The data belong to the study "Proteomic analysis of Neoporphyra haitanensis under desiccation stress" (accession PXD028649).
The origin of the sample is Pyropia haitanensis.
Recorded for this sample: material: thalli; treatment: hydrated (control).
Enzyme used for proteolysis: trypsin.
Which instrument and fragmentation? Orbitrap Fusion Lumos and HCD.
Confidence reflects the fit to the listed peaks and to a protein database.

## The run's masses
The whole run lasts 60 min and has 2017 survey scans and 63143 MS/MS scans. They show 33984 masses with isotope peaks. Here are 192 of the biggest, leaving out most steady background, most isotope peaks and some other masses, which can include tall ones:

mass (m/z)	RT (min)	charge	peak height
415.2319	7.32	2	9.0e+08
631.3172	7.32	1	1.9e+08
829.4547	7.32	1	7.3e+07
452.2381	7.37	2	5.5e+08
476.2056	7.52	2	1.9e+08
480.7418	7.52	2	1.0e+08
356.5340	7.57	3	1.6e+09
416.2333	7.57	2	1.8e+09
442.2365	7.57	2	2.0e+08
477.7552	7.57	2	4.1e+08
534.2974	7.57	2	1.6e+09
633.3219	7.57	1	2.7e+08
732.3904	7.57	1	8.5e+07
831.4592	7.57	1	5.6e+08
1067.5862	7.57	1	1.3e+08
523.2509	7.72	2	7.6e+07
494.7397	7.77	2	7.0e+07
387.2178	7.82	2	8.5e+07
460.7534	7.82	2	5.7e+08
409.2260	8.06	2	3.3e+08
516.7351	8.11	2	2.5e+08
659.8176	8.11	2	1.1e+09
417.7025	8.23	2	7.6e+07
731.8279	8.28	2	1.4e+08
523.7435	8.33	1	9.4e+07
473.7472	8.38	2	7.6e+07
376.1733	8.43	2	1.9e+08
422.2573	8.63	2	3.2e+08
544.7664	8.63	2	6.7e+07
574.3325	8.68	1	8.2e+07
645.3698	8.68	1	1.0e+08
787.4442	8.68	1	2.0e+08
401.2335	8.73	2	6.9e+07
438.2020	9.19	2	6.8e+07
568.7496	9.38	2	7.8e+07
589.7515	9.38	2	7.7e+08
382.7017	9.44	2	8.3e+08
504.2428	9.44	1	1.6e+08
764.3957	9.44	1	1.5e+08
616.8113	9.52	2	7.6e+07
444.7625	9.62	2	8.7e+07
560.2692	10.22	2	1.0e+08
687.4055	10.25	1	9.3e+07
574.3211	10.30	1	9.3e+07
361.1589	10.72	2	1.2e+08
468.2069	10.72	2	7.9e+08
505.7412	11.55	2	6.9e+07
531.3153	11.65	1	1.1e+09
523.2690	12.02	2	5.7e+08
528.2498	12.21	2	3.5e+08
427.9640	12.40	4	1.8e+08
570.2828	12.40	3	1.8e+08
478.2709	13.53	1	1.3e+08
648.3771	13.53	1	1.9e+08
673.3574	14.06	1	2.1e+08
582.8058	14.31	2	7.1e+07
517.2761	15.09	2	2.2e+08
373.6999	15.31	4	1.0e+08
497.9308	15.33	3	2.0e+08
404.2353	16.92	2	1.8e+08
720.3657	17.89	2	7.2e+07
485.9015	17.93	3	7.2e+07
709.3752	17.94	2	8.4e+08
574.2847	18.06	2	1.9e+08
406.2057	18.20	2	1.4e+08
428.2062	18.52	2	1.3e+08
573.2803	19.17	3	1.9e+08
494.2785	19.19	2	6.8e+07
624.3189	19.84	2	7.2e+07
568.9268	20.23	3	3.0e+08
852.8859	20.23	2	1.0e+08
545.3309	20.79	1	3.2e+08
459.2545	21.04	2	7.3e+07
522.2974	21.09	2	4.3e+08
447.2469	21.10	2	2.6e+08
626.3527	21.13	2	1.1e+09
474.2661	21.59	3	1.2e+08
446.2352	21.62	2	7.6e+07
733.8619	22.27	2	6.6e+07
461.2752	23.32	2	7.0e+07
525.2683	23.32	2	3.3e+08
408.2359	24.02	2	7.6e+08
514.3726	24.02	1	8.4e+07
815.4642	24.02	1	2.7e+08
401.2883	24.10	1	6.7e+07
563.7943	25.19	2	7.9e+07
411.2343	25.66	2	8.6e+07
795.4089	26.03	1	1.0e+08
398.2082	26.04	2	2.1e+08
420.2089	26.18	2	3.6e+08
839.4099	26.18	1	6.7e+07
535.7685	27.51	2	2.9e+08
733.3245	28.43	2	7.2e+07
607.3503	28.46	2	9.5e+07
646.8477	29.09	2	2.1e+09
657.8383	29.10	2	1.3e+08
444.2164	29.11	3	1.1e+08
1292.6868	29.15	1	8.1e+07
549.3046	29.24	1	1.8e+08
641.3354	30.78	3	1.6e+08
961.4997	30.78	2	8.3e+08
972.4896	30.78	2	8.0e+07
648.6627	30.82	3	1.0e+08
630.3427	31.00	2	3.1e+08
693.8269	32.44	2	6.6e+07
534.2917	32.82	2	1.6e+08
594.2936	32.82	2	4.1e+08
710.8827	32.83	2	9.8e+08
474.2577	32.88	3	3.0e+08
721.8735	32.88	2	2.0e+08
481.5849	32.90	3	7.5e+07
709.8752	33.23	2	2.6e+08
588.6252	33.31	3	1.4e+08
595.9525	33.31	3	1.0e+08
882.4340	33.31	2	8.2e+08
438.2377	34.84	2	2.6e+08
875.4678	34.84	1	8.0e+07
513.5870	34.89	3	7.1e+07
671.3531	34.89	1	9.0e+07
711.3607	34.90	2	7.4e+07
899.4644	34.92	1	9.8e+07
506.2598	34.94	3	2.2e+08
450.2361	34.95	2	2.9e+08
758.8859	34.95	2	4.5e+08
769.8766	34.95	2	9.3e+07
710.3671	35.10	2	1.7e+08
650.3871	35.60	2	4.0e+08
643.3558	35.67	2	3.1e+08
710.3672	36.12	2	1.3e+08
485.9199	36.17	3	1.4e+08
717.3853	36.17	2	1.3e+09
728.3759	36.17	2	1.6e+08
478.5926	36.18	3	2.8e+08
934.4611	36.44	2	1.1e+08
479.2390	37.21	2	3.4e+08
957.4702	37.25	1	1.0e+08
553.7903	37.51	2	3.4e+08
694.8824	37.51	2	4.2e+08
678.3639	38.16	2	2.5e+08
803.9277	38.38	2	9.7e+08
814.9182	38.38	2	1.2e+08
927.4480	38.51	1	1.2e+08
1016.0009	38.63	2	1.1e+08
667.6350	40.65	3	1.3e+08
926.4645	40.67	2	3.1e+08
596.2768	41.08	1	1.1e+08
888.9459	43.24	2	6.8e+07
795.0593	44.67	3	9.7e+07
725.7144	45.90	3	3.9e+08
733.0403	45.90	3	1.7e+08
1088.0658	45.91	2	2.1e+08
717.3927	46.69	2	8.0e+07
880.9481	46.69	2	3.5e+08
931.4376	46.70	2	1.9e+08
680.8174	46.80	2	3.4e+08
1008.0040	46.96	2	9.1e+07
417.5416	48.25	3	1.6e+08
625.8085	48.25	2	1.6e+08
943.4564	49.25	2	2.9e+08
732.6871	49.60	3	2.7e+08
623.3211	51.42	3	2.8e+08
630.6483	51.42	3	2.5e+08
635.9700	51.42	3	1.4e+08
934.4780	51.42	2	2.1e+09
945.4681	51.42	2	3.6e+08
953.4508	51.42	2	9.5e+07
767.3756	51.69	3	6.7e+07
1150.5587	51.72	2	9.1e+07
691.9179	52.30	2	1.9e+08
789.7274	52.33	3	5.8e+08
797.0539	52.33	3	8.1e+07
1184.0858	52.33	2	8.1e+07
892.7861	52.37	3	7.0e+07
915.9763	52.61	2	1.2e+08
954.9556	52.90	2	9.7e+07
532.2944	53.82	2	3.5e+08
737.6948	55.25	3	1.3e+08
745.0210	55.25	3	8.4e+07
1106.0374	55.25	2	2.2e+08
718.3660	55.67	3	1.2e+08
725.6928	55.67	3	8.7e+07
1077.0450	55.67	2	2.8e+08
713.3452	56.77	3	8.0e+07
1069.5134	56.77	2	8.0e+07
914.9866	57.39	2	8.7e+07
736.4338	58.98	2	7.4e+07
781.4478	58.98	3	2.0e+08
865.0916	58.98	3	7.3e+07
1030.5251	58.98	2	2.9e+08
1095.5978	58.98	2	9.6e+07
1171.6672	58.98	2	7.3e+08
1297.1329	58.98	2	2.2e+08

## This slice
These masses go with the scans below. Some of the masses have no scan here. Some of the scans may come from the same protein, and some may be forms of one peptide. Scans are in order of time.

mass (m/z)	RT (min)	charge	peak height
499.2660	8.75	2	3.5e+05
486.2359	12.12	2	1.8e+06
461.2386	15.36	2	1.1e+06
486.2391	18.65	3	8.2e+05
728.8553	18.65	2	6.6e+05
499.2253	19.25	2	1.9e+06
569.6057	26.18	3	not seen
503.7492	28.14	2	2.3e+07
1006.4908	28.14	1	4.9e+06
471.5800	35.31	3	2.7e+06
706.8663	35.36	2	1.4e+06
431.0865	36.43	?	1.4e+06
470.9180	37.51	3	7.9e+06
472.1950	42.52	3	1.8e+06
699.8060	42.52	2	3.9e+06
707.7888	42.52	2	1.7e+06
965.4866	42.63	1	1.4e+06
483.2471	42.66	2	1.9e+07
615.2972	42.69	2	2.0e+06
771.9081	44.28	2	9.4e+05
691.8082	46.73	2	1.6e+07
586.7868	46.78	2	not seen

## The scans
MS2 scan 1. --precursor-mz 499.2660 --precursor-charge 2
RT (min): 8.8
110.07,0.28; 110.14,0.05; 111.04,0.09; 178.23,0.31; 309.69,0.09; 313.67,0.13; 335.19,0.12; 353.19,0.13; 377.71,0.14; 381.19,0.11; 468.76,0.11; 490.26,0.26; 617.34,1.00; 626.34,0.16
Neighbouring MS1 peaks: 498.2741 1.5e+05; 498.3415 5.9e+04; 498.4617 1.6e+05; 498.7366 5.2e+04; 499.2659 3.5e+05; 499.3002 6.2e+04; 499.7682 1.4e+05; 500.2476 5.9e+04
Assignments:
617.34,y5+
377.71,y6++
381.19,b4+
353.19,a4+
490.26,p-H2O++
110.07,immonium H
Match: ATAHPFRPT
Confidence: favoured, 65%

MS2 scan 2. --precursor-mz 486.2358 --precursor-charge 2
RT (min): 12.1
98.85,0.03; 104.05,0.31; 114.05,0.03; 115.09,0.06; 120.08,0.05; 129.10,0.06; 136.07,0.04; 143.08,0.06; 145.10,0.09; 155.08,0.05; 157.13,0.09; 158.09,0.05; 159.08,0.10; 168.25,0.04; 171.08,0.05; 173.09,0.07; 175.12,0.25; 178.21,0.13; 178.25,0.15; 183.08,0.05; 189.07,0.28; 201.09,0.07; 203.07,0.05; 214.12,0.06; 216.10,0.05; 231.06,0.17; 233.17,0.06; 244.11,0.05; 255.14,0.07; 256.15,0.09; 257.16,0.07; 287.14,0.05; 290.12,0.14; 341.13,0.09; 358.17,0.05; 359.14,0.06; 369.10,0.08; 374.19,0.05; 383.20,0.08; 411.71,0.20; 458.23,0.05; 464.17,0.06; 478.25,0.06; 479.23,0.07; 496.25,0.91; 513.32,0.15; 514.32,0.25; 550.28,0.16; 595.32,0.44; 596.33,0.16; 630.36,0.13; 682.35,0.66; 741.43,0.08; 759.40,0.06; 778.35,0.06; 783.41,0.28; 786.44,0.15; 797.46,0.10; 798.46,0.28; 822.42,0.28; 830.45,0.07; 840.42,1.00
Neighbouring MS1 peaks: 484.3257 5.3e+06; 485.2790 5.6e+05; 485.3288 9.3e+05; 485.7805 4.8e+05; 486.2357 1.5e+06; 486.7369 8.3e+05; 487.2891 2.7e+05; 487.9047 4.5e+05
Assignments:
175.12,y1+
496.25,y4+
595.32,y5+
682.35,y6+
783.41,y7+
840.42,y8+
189.07,b2+
290.12,b3+
158.09,y1-NH3+
383.20,y7-H2O++
822.42,y8-H2O+
411.71,y8-H2O++
359.14,b4-H2O+
159.08,int. GT
104.05,immonium M
136.07,immonium Y
Match: MGTSVGTYR
Confidence: secure, 99%
Likely also present: ATGGAVPLQR, 2+, precursor 485.28. Ions: b2+ 173.09, b4+ 287.14, b5+ 358.17, y4+ 513.32, y8+ 797.46

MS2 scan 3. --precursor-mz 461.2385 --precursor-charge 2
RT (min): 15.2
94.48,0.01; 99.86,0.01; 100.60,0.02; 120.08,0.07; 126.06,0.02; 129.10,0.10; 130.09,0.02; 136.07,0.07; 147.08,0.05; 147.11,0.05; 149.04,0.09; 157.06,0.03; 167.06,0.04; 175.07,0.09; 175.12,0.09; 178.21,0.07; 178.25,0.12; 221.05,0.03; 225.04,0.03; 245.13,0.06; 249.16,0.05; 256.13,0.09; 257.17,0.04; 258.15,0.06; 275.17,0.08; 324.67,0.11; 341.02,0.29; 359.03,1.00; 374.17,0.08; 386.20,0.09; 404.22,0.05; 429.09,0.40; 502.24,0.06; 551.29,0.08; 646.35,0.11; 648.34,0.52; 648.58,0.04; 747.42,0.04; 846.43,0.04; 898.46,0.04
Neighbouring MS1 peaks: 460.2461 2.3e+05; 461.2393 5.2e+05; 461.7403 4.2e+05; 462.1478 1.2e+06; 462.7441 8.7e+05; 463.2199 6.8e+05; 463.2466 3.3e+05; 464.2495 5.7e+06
Assignments:
147.11,y1+
275.17,y2+
404.22,y3+
551.29,y4+
648.34,y5+
324.67,y5++
747.42,y6+
175.07,b2+
129.10,y1-H2O+
130.09,y1-NH3+
258.15,y2-NH3+
386.20,y3-H2O+
157.06,b2-H2O+
256.13,b3-H2O+
147.08,a2+
374.17,int. PFE
120.08,immonium F
Match: SSVPFEQK
Confidence: secure, 99%

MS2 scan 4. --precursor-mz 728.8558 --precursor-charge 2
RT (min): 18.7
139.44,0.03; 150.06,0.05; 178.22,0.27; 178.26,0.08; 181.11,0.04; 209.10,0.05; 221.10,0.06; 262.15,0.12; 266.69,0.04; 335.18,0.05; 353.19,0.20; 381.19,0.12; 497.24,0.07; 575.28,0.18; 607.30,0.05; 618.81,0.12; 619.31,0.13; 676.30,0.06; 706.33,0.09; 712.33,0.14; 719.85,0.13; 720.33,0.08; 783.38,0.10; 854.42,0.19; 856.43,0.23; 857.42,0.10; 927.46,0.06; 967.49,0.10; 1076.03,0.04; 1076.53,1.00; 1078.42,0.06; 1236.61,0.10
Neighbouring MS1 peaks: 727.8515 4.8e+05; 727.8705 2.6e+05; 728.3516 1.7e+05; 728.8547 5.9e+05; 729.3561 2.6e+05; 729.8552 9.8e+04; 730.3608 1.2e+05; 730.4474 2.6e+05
Assignments:
150.06,y1+
221.10,y2+
676.30,y7+
1076.53,y10+
607.30,y11++
381.19,b4+
1236.61,b12+
618.81,b12++
353.19,a4+
719.85,p-H2O++
720.33,p-NH3++
209.10,int. AH
619.31,b12++ isotope
Match: ATAHPFRPTAADAM
Confidence: probable, 85%

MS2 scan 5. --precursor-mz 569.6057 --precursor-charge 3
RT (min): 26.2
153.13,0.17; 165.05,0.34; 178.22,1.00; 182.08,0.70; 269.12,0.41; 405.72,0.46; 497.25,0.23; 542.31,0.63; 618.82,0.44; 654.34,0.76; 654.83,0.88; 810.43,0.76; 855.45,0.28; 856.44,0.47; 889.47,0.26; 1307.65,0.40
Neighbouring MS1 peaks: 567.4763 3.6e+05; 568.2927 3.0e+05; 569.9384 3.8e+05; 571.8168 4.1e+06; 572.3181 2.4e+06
Assignments:
182.08,y1+
269.12,y2+
618.82,b12++
1307.65,b13+
654.34,b13++
Match: ATAHPFRPTAADAMSY
Confidence: probable, 90%

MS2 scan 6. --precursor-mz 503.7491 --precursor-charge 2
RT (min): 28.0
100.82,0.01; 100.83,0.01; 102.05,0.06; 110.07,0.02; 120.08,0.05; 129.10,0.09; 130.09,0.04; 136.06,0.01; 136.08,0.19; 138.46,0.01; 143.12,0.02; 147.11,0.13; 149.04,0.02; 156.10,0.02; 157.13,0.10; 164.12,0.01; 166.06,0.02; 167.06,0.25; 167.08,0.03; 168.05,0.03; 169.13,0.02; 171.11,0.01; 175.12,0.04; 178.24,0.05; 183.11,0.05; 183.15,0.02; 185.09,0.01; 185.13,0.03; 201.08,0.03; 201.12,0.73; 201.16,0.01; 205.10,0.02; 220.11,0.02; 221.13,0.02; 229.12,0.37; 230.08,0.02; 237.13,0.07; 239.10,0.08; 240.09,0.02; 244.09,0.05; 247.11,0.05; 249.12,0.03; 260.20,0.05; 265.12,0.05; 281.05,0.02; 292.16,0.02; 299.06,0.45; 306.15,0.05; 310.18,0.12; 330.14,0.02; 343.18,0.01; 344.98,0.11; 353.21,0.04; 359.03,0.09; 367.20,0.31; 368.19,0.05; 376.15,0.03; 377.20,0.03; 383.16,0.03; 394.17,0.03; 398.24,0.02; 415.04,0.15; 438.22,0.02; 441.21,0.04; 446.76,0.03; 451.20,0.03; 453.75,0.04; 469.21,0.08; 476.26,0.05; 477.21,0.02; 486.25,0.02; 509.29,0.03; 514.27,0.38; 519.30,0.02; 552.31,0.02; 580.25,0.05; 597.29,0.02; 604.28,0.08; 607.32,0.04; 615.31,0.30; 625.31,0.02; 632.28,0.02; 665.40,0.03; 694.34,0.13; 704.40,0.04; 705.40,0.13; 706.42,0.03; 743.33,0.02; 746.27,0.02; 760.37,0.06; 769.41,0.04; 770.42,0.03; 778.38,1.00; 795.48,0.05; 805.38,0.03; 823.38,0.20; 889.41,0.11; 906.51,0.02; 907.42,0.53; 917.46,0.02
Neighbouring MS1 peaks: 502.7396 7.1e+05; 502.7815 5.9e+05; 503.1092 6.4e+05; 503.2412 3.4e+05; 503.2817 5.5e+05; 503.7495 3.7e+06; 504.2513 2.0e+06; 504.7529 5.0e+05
Assignments:
147.11,y1+
310.18,y2+
367.20,y3+
514.27,y4+
615.31,y5+
778.38,y6+
907.42,y7+
229.12,b2+
129.10,y1-H2O+
130.09,y1-NH3+
292.16,y2-H2O+
249.12,y4-NH3++
760.37,y6-H2O+
889.41,y7-H2O+
201.12,a2+
205.10,int. FG
247.11,int. YT-H2O
265.12,int. YT
306.15,int. TFG
469.21,int. YTFG
102.05,immonium E
120.08,immonium F
136.08,immonium Y
Match: VEYTFGYK
Confidence: secure, 99%

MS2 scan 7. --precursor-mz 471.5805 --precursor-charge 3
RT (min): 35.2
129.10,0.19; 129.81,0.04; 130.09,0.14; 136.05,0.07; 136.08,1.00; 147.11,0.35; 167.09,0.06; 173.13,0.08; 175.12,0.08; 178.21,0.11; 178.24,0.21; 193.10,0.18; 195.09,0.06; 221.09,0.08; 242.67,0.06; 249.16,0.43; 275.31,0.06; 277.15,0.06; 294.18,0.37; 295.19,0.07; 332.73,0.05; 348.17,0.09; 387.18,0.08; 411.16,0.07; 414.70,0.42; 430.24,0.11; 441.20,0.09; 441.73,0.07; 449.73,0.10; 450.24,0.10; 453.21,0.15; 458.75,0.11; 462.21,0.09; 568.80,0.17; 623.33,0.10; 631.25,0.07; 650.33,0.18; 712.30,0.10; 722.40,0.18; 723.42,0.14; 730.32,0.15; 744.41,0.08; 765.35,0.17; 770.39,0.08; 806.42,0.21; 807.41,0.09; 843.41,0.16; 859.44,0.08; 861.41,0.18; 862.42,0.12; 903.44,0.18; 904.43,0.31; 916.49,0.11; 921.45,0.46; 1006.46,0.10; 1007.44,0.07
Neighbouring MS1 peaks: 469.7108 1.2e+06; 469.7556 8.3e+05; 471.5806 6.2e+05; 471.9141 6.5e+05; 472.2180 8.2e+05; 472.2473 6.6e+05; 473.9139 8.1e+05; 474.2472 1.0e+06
Assignments:
147.11,y1+
294.18,y2+
722.40,y6+
430.24,y7++
916.49,y8+
458.75,y8++
568.80,y10++
650.33,y11++
277.15,b2+
1006.46,b9+
129.10,y1-H2O+
130.09,y1-NH3+
450.24,y8-NH3++
249.16,a2+
411.16,int. GHTD
453.21,int. HTDV
136.08,immonium Y
Match: LYGYGHTDVLFK
Confidence: secure, 99%

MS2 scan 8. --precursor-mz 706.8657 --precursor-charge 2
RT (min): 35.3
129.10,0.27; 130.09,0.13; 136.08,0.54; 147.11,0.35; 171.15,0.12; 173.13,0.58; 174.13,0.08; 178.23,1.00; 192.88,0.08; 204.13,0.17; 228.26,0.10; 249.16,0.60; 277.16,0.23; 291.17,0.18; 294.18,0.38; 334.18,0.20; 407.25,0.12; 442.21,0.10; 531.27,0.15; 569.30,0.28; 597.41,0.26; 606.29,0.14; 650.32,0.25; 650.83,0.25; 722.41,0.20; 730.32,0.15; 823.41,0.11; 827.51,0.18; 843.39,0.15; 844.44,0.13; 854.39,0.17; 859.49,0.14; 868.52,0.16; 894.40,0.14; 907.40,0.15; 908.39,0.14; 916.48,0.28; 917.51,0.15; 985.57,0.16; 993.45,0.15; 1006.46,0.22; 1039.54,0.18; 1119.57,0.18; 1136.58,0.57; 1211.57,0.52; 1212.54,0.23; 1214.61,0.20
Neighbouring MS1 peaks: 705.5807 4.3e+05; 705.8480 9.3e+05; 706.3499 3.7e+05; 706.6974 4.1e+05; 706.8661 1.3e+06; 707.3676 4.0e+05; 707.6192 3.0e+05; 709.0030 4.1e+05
The same neutral mass as scan 7, at another charge and at about the same time. Recurring here: scan 7's b2+, b9+, y1+, y2+, y6+, y8+ and y11++.
Assignments:
147.11,y1+
294.18,y2+
722.41,y6+
859.49,y7+
916.48,y8+
1136.58,y10+
650.32,y11++
277.16,b2+
334.18,b3+
907.40,b8+
1006.46,b9+
1119.57,b10+
129.10,y1-H2O+
130.09,y1-NH3+
531.27,y9-H2O++
249.16,a2+
136.08,immonium Y
Match: LYGYGHTDVLFK
Confidence: secure, 99%

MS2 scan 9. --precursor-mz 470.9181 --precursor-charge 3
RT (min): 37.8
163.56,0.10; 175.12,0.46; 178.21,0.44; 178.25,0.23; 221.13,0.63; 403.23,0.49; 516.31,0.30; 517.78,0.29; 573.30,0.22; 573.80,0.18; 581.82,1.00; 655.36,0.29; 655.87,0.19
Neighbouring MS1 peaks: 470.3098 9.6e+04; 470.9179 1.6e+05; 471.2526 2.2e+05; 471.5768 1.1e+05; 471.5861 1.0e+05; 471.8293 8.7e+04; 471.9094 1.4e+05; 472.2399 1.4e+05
Assignments: nothing assigned
Match: none found

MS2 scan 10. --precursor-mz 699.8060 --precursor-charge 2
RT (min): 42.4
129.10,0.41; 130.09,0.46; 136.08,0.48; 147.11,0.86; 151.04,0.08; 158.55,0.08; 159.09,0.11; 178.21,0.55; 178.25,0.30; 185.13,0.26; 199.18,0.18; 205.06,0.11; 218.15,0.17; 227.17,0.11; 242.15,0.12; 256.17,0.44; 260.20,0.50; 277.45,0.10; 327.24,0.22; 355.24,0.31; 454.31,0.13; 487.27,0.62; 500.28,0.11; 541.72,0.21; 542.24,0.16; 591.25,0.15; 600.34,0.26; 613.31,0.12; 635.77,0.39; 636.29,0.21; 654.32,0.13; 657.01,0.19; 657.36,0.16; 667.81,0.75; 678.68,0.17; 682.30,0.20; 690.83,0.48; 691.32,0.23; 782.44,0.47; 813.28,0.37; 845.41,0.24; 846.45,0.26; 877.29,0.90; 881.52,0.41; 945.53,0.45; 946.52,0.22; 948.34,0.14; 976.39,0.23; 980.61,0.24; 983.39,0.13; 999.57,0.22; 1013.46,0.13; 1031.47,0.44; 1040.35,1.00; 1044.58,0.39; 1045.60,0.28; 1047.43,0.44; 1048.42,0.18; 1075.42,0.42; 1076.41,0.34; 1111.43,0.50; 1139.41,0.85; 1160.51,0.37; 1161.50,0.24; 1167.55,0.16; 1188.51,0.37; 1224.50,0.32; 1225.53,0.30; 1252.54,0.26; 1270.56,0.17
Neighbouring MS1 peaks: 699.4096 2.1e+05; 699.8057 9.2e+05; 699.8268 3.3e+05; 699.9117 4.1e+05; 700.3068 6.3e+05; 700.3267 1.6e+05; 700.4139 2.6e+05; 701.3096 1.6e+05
Assignments:
147.11,y1+
260.20,y2+
845.41,y7+
1031.47,y8+
205.06,b2+
877.29,b7+
1040.35,b8+
1139.41,b9+
129.10,y1-H2O+
130.09,y1-NH3+
1013.46,y8-H2O+
1111.43,a9+
136.08,immonium Y
159.09,immonium W
Match: M(ox)GYWDADYVIK with a sodium ion in place of a proton (+21.982 Da) (unlocalised)
Confidence: probable, 90%

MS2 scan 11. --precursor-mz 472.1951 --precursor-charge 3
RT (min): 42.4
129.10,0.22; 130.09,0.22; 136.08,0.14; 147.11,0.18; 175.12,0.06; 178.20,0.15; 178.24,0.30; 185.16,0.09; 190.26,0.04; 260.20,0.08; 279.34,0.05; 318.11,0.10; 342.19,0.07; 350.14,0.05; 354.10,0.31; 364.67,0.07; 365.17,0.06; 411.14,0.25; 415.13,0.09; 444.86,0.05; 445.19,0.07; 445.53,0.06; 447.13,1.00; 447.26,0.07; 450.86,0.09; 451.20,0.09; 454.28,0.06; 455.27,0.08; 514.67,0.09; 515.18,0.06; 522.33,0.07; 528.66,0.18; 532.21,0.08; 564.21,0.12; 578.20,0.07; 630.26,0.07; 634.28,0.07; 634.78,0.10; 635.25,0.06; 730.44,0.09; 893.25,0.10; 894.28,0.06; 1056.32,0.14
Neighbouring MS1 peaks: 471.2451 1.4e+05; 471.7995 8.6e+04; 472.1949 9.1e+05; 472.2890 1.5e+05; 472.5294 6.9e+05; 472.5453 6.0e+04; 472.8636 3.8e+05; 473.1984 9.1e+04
Relative to scan 10, this peptide measures about 15.97 Da heavier. Shared peaks include scan 10's y1+ and y2+. Shifted by that mass: scan 10's b7+ to 893.25, b8+ to 1056.32.
Assignments:
147.11,y1+
260.20,y2+
522.33,y4+
634.28,y10++
893.25,b7+
1056.32,b8+
129.10,y1-H2O+
130.09,y1-NH3+
450.86,p-CH4SO+++
136.08,immonium Y
634.78,y10++ isotope
Match: M(ox)GYWDADYVIK plus a calcium ion in place of two protons (+37.947 Da), site not determined
Confidence: probable, 90%

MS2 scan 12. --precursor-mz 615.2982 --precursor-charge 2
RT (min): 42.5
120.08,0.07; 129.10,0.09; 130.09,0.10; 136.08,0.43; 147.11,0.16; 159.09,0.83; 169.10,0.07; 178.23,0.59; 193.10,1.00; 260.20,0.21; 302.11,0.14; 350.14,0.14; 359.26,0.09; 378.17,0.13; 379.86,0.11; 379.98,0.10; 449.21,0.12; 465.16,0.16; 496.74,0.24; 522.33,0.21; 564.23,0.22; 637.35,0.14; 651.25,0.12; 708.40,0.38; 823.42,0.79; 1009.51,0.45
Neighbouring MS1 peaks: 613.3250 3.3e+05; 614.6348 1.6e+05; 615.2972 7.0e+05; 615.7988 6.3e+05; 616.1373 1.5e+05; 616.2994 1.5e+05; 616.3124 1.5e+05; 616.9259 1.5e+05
Compared with scan 11, the neutral mass is about 184.98 Da lighter. Shared peaks include that scan's y1+, y2+ and y4+.
Assignments:
147.11,y1+
260.20,y2+
522.33,y4+
637.35,y5+
708.40,y6+
823.42,y7+
1009.51,y8+
129.10,y1-H2O+
130.09,y1-NH3+
496.74,y8-NH3++
193.10,a2+
350.14,int. ADY
378.17,int. DYV
465.16,int. DADY
136.08,immonium Y
159.09,immonium W
Match: GYWDADYVIK
Confidence: secure, 99%

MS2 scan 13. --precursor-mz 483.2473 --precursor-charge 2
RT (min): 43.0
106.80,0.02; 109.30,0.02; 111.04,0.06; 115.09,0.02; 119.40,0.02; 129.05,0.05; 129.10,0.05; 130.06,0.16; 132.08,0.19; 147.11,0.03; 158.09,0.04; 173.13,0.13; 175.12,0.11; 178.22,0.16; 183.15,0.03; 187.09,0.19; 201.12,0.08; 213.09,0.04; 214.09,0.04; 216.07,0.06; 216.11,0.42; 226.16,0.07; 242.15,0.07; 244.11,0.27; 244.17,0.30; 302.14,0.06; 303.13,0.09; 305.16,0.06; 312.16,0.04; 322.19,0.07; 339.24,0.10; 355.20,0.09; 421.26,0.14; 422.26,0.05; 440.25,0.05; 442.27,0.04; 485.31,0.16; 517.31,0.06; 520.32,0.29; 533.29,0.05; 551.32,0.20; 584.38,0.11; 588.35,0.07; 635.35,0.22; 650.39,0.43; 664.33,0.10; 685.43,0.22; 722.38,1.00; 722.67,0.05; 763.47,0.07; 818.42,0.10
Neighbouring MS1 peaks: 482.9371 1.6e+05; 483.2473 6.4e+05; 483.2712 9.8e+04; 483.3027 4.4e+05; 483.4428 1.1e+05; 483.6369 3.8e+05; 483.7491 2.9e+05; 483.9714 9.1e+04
Assignments:
175.12,y1+
322.19,y2+
421.26,y3+
520.32,y4+
635.35,y5+
722.38,y6+
244.11,b2+
305.16,y2-NH3+
216.11,a2+
302.14,int. SDV
Match: GWSDVVFR
Confidence: secure, 99%

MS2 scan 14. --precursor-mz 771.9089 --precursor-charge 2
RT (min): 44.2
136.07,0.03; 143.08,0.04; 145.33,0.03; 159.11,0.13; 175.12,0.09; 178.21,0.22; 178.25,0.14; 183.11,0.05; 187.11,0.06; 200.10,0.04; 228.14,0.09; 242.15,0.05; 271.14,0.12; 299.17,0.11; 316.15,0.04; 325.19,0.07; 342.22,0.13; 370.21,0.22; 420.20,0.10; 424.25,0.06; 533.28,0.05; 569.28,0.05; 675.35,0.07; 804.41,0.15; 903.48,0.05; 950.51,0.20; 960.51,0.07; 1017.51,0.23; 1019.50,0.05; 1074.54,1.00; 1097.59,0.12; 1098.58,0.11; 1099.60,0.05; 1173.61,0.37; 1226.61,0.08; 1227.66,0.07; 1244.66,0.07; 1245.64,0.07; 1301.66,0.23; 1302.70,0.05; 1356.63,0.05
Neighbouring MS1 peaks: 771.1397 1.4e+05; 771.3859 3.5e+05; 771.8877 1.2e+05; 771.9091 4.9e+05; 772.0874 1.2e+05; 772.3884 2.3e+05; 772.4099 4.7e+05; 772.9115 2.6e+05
Assignments:
175.12,y1+
420.20,y4+
533.28,y5+
675.35,y7+
804.41,y8+
903.48,y9+
960.51,y10+
1017.51,y11+
1074.54,y12+
1173.61,y13+
1244.66,y14+
1301.66,y15+
143.08,b2+
242.15,b3+
299.17,b4+
370.21,b5+
1226.61,y14-H2O+
342.22,a5+
228.14,int. AVG
271.14,int. VGGG
Match: AAVGAVGGGVEAALGMGR
Confidence: secure, 99%

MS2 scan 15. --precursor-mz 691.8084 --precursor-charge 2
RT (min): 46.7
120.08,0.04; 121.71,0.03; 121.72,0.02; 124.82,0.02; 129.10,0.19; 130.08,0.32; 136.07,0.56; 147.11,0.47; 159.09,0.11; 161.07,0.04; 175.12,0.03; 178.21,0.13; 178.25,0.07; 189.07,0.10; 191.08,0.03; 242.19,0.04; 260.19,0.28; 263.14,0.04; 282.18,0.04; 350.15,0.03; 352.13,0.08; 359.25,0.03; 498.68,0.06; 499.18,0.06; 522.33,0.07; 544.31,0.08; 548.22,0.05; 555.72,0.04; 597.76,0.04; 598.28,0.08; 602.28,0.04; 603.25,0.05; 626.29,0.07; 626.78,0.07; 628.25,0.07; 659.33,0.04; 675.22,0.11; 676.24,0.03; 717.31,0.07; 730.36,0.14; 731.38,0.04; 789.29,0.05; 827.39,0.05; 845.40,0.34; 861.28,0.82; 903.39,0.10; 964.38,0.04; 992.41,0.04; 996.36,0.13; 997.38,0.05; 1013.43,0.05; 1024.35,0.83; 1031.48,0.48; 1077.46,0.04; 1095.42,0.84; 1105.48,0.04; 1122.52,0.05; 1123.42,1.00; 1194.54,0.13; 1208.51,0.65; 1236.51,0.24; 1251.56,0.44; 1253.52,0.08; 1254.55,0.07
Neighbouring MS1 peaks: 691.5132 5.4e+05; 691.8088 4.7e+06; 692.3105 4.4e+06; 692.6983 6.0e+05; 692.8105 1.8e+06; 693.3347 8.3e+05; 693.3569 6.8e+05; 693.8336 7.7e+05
Against scan 10, the neutral mass is about 16.00 Da lighter. Shared peaks include that scan's y1+, y2+, y7+ and y8+. Shifted by that mass: scan 10's b2+ to 189.07, b7+ to 861.28, b8+ to 1024.35, b9+ to 1123.42.
Assignments:
147.11,y1+
260.19,y2+
522.33,y4+
659.33,y5+
845.40,y7+
1031.48,y8+
1194.54,y9+
597.76,y9++
1251.56,y10+
626.29,y10++
189.07,b2+
352.13,b3+
861.28,b7+
1024.35,b8+
1123.42,b9+
1236.51,b10+
130.08,y1-NH3+
242.19,y2-H2O+
827.39,y7-H2O+
161.07,a2+
996.36,a8+
1095.42,a9+
1208.51,a10+
263.14,int. YV
136.07,immonium Y
159.09,immonium W
Match: MGYWDADYVIK and a sodium ion in place of a proton (+21.982 Da), position not fixed by the fragments
Confidence: probable, 90%

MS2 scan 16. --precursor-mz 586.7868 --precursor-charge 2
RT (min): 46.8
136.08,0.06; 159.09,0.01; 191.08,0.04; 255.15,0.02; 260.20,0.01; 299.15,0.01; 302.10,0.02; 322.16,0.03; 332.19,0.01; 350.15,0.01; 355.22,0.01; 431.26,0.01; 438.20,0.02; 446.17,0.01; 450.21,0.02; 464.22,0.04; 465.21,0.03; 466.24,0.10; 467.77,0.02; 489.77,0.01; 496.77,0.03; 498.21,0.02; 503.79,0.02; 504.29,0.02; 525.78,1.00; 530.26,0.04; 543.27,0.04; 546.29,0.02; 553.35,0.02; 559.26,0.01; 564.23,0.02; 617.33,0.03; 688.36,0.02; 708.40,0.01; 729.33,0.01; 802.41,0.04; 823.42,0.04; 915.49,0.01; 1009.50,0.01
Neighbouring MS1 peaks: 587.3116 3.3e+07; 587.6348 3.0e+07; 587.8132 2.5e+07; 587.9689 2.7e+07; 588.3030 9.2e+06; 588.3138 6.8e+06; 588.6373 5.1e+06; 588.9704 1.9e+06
Compared with scan 12, the neutral mass is about 57.02 Da lighter. Recurring here: that scan's y2+, y6+, y7+ and y8+.
Assignments:
260.20,y2+
708.40,y6+
823.42,y7+
1009.50,y8+
350.15,b2+
322.16,a2+
136.08,immonium Y
159.09,immonium W
Match: YWDADYVIK
Confidence: probable, 90%

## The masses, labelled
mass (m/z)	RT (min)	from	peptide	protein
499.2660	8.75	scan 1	ATAHPFRPT (uncertain)	Uncharacterized protein (A0ACC3CK76), if the peptide is right
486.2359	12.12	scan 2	MGTSVGTYR	Uncharacterized protein (A0ACC3BXY6)
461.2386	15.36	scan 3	SSVPFEQK	Uncharacterized protein (A0ACC3CK76)
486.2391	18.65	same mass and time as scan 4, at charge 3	ATAHPFRPTAADAM	Uncharacterized protein (A0ACC3CK76)
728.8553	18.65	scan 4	ATAHPFRPTAADAM	Uncharacterized protein (A0ACC3CK76)
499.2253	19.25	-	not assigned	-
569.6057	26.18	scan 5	ATAHPFRPTAADAMSY	Uncharacterized protein (A0ACC3CK76)
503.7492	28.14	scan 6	VEYTFGYK	Uncharacterized protein (A0ACC3CK76)
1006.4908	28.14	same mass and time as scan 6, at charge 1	VEYTFGYK	Uncharacterized protein (A0ACC3CK76)
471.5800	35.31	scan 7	LYGYGHTDVLFK	Uncharacterized protein (A0ACC3CK76)
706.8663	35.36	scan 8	LYGYGHTDVLFK	Uncharacterized protein (A0ACC3CK76)
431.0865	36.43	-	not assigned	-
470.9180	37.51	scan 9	not assigned	-
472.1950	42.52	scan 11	M(ox)GYWDADYVIK with a calcium ion in place of two protons (+37.947 Da); the site is not settled	rbcL
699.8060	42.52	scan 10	M(ox)GYWDADYVIK, carrying a sodium ion in place of a proton (+21.982 Da) at an undetermined site	rbcL
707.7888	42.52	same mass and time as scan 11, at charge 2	M(ox)GYWDADYVIK, carrying a calcium ion in place of two protons (+37.947 Da) at an undetermined site	rbcL
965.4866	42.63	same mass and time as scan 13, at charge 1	GWSDVVFR	Uncharacterized protein (A0ACC3CK76)
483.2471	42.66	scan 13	GWSDVVFR	Uncharacterized protein (A0ACC3CK76)
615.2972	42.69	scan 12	GYWDADYVIK	rbcL
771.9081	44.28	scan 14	AAVGAVGGGVEAALGMGR	Uncharacterized protein (A0ACC3C839)
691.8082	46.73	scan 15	MGYWDADYVIK and a sodium ion in place of a proton (+21.982 Da), position not fixed by the fragments	rbcL
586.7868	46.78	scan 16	YWDADYVIK	rbcL

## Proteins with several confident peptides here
- Scans 3, 4, 5, 6, 7, 8 and 13: 6 peptides of Uncharacterized protein (I4F81_012801, A0ACC3CK76, Pyropia yezoensis). These scans cover residues 209-216, 230-237, 281-292, 337-344 and 461-476 of its 744 residues. Scan 1 may belong here too.
- Scans 10, 11, 12, 15 and 16: 3 peptides of Ribulose bisphosphate carboxylase large chain (rbcL, Q760R5, Pyropia haitanensis). These scans cover residues 26-36 of its 488 residues.